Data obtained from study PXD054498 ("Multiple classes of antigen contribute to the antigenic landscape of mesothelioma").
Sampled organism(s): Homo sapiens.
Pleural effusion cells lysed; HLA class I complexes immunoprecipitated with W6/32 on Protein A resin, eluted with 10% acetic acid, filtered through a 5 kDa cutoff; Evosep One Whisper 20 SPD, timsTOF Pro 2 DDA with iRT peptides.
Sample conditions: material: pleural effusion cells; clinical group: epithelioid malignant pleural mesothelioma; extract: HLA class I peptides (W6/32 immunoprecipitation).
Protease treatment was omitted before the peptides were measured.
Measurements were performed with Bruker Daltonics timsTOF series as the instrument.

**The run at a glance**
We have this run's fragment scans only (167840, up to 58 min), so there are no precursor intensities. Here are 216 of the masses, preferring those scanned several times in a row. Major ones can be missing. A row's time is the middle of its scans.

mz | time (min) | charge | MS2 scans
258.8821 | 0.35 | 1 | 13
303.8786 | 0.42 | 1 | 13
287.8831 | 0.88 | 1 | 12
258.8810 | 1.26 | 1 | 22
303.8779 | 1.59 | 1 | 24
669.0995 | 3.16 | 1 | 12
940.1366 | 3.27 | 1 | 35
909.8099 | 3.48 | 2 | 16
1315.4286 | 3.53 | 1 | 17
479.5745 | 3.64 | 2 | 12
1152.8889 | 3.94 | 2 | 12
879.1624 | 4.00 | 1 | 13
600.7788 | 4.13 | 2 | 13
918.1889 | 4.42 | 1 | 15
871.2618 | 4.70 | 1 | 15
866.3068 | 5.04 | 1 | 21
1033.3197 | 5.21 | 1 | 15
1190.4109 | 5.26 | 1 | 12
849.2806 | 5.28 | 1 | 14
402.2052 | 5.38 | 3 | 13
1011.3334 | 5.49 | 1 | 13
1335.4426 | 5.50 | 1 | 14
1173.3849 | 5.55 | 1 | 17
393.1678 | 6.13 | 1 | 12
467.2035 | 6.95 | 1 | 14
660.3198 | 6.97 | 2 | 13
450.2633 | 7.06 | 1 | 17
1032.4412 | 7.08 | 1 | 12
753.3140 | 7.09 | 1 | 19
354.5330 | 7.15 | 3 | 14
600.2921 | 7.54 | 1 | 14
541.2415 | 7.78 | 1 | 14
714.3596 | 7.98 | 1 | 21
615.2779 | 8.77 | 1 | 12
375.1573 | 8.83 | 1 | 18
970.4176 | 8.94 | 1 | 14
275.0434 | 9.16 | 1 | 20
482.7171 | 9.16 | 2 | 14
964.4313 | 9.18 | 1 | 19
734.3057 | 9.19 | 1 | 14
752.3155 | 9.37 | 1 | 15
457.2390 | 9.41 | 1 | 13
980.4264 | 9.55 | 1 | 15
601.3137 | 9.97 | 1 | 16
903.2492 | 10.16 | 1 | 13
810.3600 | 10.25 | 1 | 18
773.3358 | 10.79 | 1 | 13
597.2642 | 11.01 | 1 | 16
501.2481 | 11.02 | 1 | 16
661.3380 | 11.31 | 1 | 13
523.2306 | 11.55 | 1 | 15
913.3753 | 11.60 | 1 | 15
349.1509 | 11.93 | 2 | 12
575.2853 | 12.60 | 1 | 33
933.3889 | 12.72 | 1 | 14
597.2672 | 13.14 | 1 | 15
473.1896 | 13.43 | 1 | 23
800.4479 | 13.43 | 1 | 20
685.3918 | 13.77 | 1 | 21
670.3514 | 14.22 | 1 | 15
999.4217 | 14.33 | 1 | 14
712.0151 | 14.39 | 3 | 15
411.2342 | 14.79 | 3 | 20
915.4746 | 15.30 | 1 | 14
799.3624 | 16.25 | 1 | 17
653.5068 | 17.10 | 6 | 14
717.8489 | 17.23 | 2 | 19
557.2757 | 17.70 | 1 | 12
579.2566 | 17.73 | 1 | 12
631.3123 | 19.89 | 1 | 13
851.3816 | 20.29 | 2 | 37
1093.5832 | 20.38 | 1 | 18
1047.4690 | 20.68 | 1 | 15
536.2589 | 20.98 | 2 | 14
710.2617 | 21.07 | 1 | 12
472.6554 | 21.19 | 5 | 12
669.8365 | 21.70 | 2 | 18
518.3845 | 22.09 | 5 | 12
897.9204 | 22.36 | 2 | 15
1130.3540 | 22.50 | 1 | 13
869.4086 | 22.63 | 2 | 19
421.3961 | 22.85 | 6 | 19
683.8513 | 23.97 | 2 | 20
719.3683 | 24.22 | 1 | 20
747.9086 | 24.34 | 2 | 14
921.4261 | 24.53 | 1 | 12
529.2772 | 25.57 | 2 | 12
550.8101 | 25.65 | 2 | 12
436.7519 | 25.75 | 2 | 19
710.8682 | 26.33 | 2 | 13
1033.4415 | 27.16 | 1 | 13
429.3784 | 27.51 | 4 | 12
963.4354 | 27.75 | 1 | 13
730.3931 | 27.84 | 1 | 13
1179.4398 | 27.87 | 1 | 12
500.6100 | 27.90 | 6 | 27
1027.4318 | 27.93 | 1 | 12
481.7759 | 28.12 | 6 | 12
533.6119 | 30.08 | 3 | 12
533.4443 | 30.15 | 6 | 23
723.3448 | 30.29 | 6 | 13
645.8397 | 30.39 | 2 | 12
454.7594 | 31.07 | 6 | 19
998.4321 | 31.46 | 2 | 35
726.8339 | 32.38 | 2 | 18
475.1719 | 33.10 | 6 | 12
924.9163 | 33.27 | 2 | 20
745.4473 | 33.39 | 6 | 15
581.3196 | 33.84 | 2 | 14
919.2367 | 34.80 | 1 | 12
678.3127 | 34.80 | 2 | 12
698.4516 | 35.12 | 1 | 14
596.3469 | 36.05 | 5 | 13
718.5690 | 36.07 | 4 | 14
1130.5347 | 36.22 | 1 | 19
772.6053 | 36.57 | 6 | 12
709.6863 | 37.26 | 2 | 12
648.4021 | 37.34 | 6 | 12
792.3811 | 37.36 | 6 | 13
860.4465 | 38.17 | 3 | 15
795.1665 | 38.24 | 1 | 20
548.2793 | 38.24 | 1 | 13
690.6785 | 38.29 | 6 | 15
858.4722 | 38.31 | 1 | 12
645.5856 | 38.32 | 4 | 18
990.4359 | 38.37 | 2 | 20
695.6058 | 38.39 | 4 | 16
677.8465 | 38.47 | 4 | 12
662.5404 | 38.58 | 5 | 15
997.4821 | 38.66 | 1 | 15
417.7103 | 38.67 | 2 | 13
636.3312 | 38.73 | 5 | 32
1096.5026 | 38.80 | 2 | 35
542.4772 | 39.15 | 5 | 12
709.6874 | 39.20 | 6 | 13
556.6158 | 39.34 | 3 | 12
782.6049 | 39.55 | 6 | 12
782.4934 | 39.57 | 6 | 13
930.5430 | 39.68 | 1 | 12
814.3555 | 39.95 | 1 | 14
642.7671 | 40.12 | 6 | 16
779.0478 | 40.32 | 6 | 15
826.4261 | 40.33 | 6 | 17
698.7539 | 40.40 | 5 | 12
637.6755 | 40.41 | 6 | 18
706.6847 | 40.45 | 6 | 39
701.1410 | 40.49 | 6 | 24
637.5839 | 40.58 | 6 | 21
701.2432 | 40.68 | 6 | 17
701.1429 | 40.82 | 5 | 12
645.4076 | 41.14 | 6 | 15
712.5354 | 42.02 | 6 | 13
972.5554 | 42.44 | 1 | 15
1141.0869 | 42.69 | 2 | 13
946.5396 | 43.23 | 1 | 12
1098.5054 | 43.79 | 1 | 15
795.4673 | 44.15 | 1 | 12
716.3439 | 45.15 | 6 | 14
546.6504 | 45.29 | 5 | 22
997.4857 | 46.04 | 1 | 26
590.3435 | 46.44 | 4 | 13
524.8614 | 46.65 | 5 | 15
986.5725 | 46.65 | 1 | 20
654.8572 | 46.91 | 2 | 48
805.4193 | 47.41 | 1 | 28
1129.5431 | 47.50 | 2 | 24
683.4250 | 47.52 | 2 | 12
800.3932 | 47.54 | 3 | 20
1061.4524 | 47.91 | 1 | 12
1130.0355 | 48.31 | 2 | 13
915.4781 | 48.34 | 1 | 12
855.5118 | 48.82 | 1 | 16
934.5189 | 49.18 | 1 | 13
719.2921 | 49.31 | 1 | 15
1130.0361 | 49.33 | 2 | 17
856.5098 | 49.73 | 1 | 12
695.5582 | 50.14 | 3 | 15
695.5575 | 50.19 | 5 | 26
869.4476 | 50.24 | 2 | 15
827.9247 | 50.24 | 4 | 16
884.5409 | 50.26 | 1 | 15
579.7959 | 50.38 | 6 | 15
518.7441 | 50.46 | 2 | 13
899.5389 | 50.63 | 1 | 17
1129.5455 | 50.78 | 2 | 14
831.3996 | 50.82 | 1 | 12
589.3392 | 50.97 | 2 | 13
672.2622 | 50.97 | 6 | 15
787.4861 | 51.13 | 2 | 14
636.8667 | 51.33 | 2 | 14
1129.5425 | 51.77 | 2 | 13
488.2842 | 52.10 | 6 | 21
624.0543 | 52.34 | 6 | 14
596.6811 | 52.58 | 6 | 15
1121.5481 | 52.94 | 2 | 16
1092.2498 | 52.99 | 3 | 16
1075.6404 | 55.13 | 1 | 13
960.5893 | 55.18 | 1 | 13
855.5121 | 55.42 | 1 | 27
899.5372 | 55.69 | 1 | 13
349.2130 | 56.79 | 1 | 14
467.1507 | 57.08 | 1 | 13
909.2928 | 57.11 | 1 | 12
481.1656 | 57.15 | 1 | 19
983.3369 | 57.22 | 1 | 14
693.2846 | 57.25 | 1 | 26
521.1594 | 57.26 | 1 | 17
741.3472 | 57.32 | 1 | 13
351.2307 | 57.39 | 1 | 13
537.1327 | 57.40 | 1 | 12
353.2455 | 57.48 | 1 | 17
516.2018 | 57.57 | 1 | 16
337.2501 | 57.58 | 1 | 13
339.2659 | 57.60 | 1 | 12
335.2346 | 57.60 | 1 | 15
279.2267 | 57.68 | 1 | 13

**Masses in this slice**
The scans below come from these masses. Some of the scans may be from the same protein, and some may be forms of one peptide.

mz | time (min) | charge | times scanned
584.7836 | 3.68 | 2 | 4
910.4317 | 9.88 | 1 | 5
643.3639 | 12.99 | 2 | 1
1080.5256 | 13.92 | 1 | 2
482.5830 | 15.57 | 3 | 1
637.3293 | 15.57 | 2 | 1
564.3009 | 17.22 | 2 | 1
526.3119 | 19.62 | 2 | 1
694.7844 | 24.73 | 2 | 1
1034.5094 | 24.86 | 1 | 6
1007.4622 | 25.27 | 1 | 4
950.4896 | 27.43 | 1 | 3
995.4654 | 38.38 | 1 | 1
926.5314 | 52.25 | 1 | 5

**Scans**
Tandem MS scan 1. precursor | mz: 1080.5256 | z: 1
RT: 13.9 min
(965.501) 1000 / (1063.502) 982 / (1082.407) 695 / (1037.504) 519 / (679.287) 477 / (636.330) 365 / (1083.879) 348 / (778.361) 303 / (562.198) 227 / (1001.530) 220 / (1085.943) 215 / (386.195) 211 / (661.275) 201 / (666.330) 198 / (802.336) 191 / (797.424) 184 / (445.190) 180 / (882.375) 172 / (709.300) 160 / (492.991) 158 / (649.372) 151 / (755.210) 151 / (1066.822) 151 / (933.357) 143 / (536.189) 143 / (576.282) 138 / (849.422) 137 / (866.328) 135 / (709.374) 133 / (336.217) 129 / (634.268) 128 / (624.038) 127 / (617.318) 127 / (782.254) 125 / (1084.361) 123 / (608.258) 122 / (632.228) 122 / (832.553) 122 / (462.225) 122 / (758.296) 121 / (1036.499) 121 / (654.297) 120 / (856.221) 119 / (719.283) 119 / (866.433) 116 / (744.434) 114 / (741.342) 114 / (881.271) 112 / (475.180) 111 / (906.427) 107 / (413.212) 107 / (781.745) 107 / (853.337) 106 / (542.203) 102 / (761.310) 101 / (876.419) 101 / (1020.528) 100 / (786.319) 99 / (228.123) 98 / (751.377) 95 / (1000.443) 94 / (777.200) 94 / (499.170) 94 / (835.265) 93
Candidate: DVTEYAVQR (99%)
Peak identities:
965.501 y8
1063.502 p-NH3
679.287 b6
636.330 y5
778.361 b7
661.275 b6-H2O
445.190 b4
849.422 y7-NH3
608.258 b5
866.433 y7
906.427 b8

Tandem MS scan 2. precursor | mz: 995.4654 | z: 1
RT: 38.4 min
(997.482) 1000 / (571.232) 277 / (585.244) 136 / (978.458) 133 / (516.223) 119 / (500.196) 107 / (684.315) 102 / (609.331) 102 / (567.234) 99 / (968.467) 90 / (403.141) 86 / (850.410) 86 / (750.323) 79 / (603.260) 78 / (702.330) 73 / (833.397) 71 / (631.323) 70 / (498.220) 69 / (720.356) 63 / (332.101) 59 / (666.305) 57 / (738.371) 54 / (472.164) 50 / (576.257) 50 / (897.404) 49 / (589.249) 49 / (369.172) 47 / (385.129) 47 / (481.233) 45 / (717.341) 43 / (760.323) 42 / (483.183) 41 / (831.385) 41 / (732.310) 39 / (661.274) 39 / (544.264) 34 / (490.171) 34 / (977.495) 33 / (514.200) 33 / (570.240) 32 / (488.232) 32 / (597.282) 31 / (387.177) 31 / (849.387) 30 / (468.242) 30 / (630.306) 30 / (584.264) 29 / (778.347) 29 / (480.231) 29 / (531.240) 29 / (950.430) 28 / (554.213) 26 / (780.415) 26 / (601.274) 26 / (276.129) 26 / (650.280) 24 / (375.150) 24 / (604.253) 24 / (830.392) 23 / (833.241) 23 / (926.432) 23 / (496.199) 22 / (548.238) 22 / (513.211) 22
Candidate: SEDALSVQF (95%)
Peak identities:
585.244 b6-H2O
978.458 p-NH3
516.223 b5
684.315 b7-H2O
403.141 b4
603.260 b6
702.330 b7
498.220 b5-H2O
332.101 b3
385.129 b4-H2O
977.495 p-H2O
488.232 a5
387.177 int DALS
480.231 y4
276.129 y2-H2O
375.150 a4
604.253 b6 iso1
830.392 b8

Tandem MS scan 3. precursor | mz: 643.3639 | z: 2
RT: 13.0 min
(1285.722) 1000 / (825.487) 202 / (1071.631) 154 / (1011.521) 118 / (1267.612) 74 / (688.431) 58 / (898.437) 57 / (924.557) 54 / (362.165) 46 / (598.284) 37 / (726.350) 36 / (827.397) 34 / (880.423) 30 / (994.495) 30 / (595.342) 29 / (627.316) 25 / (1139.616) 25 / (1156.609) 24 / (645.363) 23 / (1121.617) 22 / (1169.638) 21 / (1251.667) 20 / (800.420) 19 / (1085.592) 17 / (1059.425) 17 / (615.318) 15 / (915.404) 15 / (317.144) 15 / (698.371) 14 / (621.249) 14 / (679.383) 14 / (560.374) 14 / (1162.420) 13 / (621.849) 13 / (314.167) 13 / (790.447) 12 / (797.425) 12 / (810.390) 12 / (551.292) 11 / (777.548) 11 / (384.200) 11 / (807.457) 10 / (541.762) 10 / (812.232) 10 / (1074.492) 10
Candidate: DVFVHQTAIKK (99%)
Peak identities:
1285.722 p
825.487 y7
1071.631 y9
1011.521 b9
688.431 y6
898.437 b8
924.557 y8
362.165 b3
726.350 b6
827.397 b7
880.423 b8-H2O
994.495 b9-NH3
1139.616 b10
1121.617 b10-H2O
560.374 y5
384.200 int FVH

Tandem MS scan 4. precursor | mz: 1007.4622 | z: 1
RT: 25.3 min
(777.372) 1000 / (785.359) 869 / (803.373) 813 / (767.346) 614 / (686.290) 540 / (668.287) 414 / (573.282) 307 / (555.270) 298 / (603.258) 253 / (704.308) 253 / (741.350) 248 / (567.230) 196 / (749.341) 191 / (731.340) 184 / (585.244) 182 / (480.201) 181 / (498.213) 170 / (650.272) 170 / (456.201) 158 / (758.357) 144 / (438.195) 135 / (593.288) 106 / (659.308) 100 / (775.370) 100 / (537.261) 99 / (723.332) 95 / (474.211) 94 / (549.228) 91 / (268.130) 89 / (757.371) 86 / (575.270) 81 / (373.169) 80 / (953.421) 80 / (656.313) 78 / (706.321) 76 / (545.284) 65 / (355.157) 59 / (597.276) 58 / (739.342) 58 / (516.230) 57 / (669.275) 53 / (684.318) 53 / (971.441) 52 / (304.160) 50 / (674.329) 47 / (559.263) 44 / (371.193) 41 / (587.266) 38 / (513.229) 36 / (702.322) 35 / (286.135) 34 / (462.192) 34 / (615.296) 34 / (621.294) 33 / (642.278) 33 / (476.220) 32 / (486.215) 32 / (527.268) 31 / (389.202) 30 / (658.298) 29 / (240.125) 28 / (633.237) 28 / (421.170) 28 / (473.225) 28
Candidate: ETPSTSTVW (99%)
Peak identities:
777.372 y7
785.359 b8-H2O
803.373 b8
686.290 b7-H2O
573.282 int PSTSTV
603.258 b6
704.308 b7
585.244 b6-H2O
498.213 b5-H2O
593.288 y5
775.370 a8
474.211 int PSTST
268.130 int TPS-H2O
575.270 a6
373.169 int PSTS
516.230 b5
304.160 y2
286.135 int TPS
389.202 int TSTV

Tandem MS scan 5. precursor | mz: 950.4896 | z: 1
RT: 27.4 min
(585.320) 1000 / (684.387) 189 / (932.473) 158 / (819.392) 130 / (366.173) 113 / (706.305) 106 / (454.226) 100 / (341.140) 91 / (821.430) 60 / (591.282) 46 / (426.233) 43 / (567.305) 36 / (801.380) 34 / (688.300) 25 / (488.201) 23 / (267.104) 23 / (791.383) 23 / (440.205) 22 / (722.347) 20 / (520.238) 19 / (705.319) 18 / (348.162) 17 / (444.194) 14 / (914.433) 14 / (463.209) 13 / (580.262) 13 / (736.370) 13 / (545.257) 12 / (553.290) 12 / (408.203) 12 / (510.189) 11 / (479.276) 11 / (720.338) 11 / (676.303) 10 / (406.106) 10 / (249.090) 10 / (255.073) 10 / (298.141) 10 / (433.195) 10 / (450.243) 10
Candidate: EHVPGADIL (99%)
Peak identities:
585.320 y6
684.387 y7
932.473 p-H2O
819.392 b8
366.173 b3
706.305 b7
454.226 int PGADI
341.140 int PGAD
821.430 y8
591.282 b6
567.305 y6-H2O
801.380 b8-H2O
688.300 b7-H2O
267.104 b2
520.238 b5

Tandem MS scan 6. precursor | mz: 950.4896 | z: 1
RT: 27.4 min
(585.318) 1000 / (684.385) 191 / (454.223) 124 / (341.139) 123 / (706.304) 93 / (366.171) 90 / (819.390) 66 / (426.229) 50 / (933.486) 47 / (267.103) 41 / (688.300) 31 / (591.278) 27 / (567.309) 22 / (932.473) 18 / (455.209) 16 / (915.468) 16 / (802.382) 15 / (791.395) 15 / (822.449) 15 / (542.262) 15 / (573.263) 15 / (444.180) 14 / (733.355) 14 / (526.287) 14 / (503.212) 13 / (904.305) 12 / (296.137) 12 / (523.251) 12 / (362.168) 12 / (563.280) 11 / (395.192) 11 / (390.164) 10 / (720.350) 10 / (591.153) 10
Same precursor as scan 5 and at about the same time. The peaks in common include that scan's b2, b3, b6, b7, b8, y6 and y7.
Candidate: EHVPGADIL (99%)
Peak identities:
585.318 y6
684.385 y7
454.223 int PGADI
341.139 int PGAD
706.304 b7
366.171 b3
819.390 b8
267.103 b2
688.300 b7-H2O
591.278 b6
567.309 y6-H2O
932.473 p-H2O
791.395 a8
573.263 b6-H2O
563.280 a6

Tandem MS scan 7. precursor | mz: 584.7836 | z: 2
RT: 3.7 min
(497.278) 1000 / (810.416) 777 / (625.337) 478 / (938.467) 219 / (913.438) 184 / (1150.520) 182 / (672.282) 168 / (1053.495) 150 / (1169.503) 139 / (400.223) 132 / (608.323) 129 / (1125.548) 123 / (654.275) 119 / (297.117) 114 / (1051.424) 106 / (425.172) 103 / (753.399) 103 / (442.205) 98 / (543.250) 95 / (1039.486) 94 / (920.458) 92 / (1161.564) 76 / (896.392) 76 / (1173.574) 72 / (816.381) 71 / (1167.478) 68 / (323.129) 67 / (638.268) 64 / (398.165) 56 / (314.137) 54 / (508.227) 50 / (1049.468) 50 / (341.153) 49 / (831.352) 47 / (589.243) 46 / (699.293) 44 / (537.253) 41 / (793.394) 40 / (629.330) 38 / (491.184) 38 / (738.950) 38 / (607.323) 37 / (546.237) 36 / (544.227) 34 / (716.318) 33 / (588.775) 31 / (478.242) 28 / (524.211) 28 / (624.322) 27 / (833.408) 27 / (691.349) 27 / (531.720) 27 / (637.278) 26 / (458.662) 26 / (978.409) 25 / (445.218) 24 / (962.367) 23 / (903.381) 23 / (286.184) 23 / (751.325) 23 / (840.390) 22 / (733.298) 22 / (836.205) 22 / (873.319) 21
Candidate: ETQGQQPPQR (99%)
Peak identities:
497.278 y4
810.416 y7
625.337 y5
938.467 y8
672.282 b6
400.223 y3
608.323 y5-NH3
654.275 b6-H2O
753.399 y6
442.205 int QGQQ
1039.486 y9
398.165 b4-H2O
314.137 int QGQ
341.153 b3-H2O
793.394 y7-NH3
544.227 b5
751.325 b7-H2O

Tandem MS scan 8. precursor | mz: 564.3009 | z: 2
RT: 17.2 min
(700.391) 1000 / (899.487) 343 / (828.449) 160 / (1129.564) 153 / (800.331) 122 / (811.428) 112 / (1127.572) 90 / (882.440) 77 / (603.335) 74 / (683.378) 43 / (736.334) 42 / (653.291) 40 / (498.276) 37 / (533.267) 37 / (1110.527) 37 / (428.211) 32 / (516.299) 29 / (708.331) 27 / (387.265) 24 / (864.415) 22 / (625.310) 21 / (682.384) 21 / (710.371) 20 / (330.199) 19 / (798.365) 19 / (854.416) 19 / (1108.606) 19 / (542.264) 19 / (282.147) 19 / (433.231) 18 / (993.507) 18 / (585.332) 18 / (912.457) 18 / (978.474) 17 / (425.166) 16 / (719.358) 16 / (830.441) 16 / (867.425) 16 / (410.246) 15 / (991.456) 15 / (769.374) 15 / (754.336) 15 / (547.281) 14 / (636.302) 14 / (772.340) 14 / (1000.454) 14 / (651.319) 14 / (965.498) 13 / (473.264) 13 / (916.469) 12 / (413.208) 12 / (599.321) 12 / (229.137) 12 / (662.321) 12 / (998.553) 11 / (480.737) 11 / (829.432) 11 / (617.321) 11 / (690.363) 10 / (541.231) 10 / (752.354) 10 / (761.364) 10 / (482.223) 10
Candidate: EVAQPSEVLR (99%)
Peak identities:
700.391 y6
899.487 y8
828.449 y7
811.428 y7-NH3
603.335 y5
683.378 y6-NH3
428.211 b4
516.299 y4
387.265 y3
682.384 y6-H2O
282.147 b3-H2O
585.332 y5-H2O
998.553 y9

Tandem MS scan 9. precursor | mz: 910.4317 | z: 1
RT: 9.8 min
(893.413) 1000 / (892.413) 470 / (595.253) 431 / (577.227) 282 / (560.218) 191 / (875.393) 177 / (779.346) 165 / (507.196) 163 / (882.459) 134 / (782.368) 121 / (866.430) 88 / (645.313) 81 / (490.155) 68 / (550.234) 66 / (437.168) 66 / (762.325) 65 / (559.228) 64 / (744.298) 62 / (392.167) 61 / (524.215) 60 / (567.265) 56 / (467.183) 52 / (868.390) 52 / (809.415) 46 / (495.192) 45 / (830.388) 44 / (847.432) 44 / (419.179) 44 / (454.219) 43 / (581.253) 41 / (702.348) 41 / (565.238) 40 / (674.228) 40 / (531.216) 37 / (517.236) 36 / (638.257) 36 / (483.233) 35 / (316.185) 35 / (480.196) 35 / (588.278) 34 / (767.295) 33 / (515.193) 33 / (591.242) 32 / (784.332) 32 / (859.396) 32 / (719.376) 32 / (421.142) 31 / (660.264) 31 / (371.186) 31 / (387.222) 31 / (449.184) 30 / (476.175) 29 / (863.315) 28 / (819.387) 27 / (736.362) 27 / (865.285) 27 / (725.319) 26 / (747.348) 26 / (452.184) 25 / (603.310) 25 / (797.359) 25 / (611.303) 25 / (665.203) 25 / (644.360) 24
Candidate: QHGNSAPSL (99%)
Peak identities:
893.413 p-NH3
892.413 p-H2O
595.253 b6
577.227 b6-H2O
779.346 b8
507.196 b5-NH3
782.368 y8
645.313 y7
762.325 b8-NH3
524.215 b5
567.265 a6
419.179 b4-H2O
316.185 y3
588.278 y6
387.222 y4

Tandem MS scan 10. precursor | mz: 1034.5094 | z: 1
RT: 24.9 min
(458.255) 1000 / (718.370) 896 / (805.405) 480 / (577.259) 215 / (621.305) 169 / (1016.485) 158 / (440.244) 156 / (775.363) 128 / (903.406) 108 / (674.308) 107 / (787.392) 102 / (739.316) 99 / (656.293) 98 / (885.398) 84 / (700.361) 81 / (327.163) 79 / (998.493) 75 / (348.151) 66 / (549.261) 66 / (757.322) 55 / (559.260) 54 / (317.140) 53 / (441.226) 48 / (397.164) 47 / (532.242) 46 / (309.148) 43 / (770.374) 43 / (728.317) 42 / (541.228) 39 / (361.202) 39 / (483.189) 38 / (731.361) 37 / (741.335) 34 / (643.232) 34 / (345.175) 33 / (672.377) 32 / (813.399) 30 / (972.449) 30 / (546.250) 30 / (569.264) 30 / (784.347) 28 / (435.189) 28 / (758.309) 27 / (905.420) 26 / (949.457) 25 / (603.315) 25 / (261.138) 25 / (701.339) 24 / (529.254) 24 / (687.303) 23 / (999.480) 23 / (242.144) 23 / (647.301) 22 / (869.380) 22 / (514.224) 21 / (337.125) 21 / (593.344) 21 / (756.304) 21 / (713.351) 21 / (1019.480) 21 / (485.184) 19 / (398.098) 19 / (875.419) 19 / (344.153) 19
Candidate: TQSPYPTQL (99%)
Peak identities:
458.255 y4
718.370 y6
805.405 y7
577.259 b5
621.305 y5
1016.485 p-H2O
440.244 y4-H2O
775.363 b7
903.406 b8
674.308 b6
787.392 y7-H2O
656.293 b6-H2O
885.398 b8-H2O
700.361 y6-H2O
327.163 int PTQ
348.151 int SPY
549.261 a5
757.322 b7-H2O
559.260 b5-H2O
317.140 b3
441.226 y4-NH3
397.164 b4-NH3
309.148 int PTQ-H2O
361.202 y3
758.309 b7-NH3
603.315 y5-H2O
701.339 y6-NH3
242.144 y2-H2O
875.419 a8

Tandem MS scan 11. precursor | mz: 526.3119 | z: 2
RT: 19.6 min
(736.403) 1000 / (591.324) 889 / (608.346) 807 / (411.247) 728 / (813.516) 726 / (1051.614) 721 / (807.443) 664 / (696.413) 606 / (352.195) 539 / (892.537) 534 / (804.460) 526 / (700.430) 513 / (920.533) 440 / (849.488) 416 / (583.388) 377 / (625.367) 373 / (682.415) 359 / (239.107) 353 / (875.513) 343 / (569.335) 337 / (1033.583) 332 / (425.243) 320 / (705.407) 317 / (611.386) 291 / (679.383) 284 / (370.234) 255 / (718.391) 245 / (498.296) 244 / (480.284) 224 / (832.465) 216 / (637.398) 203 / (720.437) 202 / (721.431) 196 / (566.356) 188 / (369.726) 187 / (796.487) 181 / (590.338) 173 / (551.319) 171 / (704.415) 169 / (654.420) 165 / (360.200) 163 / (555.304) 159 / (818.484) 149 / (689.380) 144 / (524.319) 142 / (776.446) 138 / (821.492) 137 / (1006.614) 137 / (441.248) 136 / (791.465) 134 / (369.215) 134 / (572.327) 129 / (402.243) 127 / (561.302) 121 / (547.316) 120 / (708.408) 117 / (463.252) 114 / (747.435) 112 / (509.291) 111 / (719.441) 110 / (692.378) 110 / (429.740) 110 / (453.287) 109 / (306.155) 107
Candidate: THLKQQLAL (99%)
Peak identities:
736.403 b6
591.324 b5-NH3
608.346 b5
813.516 y7
1051.614 p
352.195 b3
892.537 a8
700.430 y6
920.533 b8
849.488 b7
239.107 b2
425.243 b7++
718.391 b6-H2O
498.296 int LKQQ
480.284 b4
832.465 b7-NH3
796.487 y7-NH3
590.338 b5-H2O
360.200 b6-NH3++
555.304 y5-NH3
821.492 a7
441.248 int QQLA
572.327 y5
708.408 a6
463.252 b4-NH3

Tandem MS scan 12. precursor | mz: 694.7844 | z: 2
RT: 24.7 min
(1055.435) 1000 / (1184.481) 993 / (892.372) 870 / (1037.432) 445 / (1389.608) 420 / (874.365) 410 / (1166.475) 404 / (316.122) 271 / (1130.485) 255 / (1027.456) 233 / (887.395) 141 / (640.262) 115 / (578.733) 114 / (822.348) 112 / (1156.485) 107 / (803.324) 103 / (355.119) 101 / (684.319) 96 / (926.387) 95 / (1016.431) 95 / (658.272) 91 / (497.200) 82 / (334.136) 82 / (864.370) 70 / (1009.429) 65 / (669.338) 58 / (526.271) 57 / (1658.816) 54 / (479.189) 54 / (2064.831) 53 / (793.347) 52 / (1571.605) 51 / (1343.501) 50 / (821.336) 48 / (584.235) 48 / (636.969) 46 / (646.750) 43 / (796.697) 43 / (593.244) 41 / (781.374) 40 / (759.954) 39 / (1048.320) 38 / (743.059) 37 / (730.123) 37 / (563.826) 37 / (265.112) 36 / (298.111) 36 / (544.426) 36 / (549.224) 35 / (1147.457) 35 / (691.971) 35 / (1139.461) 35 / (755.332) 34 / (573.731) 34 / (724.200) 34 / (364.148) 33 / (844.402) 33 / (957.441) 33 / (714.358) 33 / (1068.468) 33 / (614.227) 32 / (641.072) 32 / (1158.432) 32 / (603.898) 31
Candidate: EENERYAYEW (99%)
Peak identities:
1055.435 b8
1184.481 b9
892.372 b7
1037.432 b8-H2O
874.365 b7-H2O
1166.475 b9-H2O
316.122 y2-H2O
1130.485 y8
887.395 y6
640.262 b5-H2O
1156.485 a9
803.324 b6-H2O
355.119 b3-H2O
1016.431 y7
658.272 b5
497.200 y3
334.136 y2
864.370 a7
479.189 y3-H2O
793.347 a6
821.336 b6
584.235 b9-NH3++
364.148 int AYE

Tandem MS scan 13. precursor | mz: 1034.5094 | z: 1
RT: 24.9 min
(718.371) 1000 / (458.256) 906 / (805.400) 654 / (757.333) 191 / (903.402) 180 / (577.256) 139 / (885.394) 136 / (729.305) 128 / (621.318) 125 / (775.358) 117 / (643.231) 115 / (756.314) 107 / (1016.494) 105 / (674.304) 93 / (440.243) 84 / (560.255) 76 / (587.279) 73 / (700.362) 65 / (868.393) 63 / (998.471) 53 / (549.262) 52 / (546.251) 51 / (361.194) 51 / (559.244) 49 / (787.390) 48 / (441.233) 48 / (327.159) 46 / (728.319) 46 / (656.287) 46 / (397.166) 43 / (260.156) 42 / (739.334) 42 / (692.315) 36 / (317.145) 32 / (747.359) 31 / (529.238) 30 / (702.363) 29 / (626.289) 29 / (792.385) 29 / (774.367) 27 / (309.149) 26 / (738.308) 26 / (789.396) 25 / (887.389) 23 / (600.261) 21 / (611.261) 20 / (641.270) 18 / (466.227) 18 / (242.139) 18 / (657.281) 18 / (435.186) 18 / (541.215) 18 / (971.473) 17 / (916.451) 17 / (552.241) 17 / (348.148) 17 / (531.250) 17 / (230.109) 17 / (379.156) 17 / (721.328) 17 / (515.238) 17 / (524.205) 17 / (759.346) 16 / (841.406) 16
Same precursor as scan 10 and at about the same time. The peaks in common include scan 10's b6, b7, b8, y3, y4, y5, y6 and y7.
Candidate: TQSPYPTQL (99%)
Peak identities:
718.371 y6
458.256 y4
805.400 y7
757.333 b7-H2O
903.402 b8
577.256 b5
885.394 b8-H2O
621.318 y5
775.358 b7
1016.494 p-H2O
674.304 b6
440.243 y4-H2O
587.279 int PYPTQ
700.362 y6-H2O
549.262 a5
361.194 y3
559.244 b5-H2O
787.390 y7-H2O
441.233 y4-NH3
327.159 int PTQ
656.287 b6-H2O
397.166 b4-NH3
260.156 y2
317.145 b3
747.359 a7
309.149 int PTQ-H2O
657.281 b6-NH3
916.451 y8-NH3
348.148 int SPY
230.109 b2
Probably mixed in: MSSPCHIEM [z=1] - y4 529.238, b6 643.231, y6 729.305, b7 756.314

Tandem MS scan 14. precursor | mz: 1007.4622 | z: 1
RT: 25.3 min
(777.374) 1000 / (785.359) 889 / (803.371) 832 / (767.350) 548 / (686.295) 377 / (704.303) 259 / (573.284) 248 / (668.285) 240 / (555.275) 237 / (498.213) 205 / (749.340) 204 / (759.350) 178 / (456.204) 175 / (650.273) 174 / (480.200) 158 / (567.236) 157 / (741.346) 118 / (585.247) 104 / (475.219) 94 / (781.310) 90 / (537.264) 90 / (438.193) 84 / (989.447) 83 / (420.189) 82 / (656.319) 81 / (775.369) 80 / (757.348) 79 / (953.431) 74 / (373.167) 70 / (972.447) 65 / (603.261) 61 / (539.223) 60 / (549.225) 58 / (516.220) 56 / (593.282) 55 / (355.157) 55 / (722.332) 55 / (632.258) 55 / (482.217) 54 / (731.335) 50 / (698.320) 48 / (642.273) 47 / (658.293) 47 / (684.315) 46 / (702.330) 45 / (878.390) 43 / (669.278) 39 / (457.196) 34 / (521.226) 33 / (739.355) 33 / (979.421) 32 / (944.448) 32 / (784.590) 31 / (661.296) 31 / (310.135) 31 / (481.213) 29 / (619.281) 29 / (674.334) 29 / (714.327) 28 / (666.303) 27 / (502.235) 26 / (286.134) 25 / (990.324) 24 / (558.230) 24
Same precursor as scan 4 and at about the same time. The peaks in common include that scan's b5, b6, b7, b8, y5 and y7.
Candidate: ETPSTSTVW (99%)
Peak identities:
777.374 y7
785.359 b8-H2O
803.371 b8
686.295 b7-H2O
704.303 b7
573.284 int PSTSTV
498.213 b5-H2O
759.350 y7-H2O
585.247 b6-H2O
989.447 p-H2O
775.369 a8
373.167 int PSTS
603.261 b6
516.220 b5
593.282 y5
878.390 y8
286.134 int TPS

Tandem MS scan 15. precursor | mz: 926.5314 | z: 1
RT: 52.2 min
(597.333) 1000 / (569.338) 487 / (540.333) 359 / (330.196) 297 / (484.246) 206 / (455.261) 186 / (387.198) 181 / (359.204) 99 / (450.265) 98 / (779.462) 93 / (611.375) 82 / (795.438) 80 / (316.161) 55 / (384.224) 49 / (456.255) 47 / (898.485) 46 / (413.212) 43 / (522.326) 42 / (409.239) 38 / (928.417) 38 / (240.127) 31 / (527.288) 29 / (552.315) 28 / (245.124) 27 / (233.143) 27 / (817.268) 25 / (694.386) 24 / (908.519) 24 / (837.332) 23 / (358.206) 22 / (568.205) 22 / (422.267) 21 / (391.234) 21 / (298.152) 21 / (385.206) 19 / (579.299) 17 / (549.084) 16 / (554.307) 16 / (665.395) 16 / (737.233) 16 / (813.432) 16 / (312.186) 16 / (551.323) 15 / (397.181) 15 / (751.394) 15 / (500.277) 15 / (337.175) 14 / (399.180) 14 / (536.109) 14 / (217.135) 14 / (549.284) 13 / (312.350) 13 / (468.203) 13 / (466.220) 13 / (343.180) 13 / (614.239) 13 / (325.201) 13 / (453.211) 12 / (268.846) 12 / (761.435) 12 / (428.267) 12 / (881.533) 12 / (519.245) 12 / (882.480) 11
Candidate: FPAAPIPTL (99%)
Peak identities:
597.333 b6
569.338 a6
540.333 y5
330.196 y3
484.246 b5
387.198 b4
359.204 a4
450.265 int PAAPI
779.462 y8
611.375 y6
795.438 b8
316.161 b3
456.255 a5
522.326 y5-H2O
409.239 int PIPT
240.127 int PAA
245.124 b2
233.143 y2
694.386 b7
908.519 p-H2O
579.299 b6-H2O
312.186 y3-H2O
217.135 a2
761.435 y8-H2O

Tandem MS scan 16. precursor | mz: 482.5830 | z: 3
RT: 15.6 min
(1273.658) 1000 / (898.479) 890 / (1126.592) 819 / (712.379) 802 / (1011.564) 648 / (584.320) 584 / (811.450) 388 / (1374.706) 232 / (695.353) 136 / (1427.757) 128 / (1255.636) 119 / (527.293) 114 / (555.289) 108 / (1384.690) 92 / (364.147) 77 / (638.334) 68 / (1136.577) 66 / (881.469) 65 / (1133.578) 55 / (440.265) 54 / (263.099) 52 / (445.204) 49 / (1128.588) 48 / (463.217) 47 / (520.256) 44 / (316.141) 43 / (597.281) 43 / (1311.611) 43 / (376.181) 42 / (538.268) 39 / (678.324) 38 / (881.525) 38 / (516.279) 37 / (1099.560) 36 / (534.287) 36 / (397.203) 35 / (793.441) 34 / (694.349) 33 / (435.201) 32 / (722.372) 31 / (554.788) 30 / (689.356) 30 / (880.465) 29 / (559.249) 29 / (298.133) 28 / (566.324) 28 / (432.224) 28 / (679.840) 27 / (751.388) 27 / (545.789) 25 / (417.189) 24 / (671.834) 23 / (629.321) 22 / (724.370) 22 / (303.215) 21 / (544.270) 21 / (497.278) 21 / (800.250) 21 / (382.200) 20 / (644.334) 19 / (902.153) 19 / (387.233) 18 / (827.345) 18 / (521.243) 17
Candidate: ATFDLSVQGSHKR (99%)
Peak identities:
1273.658 y11
898.479 y8
1126.592 y10
712.379 y6
1011.564 y9
584.320 y5
811.450 y7
1374.706 y12
695.353 y6-NH3
1255.636 y11-H2O
555.289 y10-NH3++
364.147 int TFD
440.265 y3
263.099 int FD
463.217 int FDLS
376.181 int FDL
793.441 y7-H2O
554.788 y10-H2O++
880.465 y8-H2O
303.215 y2
497.278 y9-H2O++

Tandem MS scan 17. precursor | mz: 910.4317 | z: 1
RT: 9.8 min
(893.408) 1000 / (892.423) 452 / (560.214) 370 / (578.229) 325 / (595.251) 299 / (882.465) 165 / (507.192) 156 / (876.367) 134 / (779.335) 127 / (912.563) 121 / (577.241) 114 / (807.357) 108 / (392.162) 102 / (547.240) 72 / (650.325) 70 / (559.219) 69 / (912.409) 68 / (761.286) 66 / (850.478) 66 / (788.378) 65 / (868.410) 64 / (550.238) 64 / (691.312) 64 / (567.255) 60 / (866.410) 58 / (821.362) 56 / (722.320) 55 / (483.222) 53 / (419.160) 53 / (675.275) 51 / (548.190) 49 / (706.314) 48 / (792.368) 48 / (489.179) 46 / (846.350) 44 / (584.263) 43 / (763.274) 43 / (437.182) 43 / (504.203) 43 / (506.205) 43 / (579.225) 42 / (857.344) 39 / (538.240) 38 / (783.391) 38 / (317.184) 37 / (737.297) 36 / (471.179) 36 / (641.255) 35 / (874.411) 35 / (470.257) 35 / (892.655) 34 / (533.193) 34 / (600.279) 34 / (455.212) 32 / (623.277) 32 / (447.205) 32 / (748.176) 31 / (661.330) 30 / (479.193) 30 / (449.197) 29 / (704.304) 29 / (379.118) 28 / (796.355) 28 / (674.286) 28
Candidate: QHGNSAPSL (90%)
Peak identities:
893.408 p-NH3
892.423 p-H2O
578.229 b6-NH3
595.251 b6
507.192 b5-NH3
779.335 b8
577.241 b6-H2O
567.255 a6
675.275 b7-NH3
437.182 b4
506.205 b5-H2O
579.225 b6-NH3 iso1
674.286 b7-H2O

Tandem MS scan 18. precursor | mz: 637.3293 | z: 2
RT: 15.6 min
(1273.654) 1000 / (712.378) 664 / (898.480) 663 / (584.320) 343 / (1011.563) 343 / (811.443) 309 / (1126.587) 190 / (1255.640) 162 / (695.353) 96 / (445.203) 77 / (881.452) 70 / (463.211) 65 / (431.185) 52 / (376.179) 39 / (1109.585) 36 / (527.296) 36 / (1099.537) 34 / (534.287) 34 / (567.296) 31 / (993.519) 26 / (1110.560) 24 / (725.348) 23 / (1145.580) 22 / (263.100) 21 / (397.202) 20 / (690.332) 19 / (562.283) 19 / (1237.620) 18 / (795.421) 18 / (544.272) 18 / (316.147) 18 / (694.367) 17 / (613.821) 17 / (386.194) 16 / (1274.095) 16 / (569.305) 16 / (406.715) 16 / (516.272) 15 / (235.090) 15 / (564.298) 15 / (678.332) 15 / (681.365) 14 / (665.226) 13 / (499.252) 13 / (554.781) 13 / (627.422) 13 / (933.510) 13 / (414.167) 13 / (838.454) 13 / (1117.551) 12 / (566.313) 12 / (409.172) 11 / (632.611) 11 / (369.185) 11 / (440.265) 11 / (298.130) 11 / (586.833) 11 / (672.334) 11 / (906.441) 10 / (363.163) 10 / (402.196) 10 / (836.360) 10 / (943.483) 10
Relative to scan 16, the neutral mass is about 172.08 Da lighter. The peaks in common include that scan's y3, y5, y6, y7, y8, y9 and y10.
Candidate: FDLSVQGSHKR (99%)
Peak identities:
1273.654 p
712.378 y6
898.480 y8
584.320 y5
1011.563 y9
811.443 y7
1126.587 y10
695.353 y6-NH3
445.203 b4-H2O
881.452 y8-NH3
463.211 b4
376.179 b3
1109.585 y10-NH3
527.296 y4
1099.537 b10
534.287 a5
567.296 y5-NH3
993.519 y9-H2O
263.100 b2
690.332 b6
562.283 b5
544.272 b5-H2O
316.147 int DLS
694.367 y6-H2O
554.781 y10-H2O++
566.313 y5-H2O
440.265 y3
672.334 b6-H2O

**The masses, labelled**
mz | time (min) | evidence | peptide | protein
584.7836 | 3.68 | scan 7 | ETQGQQPPQR | YBX1
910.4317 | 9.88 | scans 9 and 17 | QHGNSAPSL | SYNRG
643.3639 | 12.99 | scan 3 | DVFVHQTAIKK | YBX1 (or a close relative)
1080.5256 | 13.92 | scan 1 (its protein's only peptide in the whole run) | DVTEYAVQR | TRIOBP (rests on one peptide)
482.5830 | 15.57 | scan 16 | ATFDLSVQGSHKR | SYNRG
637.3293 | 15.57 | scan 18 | FDLSVQGSHKR | SYNRG
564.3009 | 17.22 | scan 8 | EVAQPSEVLR | ELF1
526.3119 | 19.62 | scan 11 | THLKQQLAL | TXLNA
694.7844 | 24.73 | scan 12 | EENERYAYEW | SYNRG
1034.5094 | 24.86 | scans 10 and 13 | TQSPYPTQL | ELF1
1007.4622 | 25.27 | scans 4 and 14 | ETPSTSTVW | SRBD1
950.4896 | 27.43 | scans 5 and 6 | EHVPGADIL | ELF1
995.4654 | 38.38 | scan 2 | SEDALSVQF | SYNRG
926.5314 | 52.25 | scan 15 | FPAAPIPTL | SYNRG

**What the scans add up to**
- Scans 2, 9, 12, 15, 16, 17 and 18: 6 peptides of Synergin gamma (SYNRG, Q9UMZ2). These scans cover residues 380-388, 490-498, 828-836, 1060-1072 and 1122-1131 of its 1314 residues.
- Scans 3 and 7: 2 peptides of Y-box-binding protein 1 (YBX1, P67809). These scans cover residues 83-93 and 270-279 of its 324 residues. 1 of the peptides could also come from a close relative.
- Scans 5, 6, 8, 10 and 13: 3 peptides of ETS-related transcription factor Elf-1 (ELF1, P32519). These scans cover residues 37-45, 360-369 and 374-382 of its 619 residues.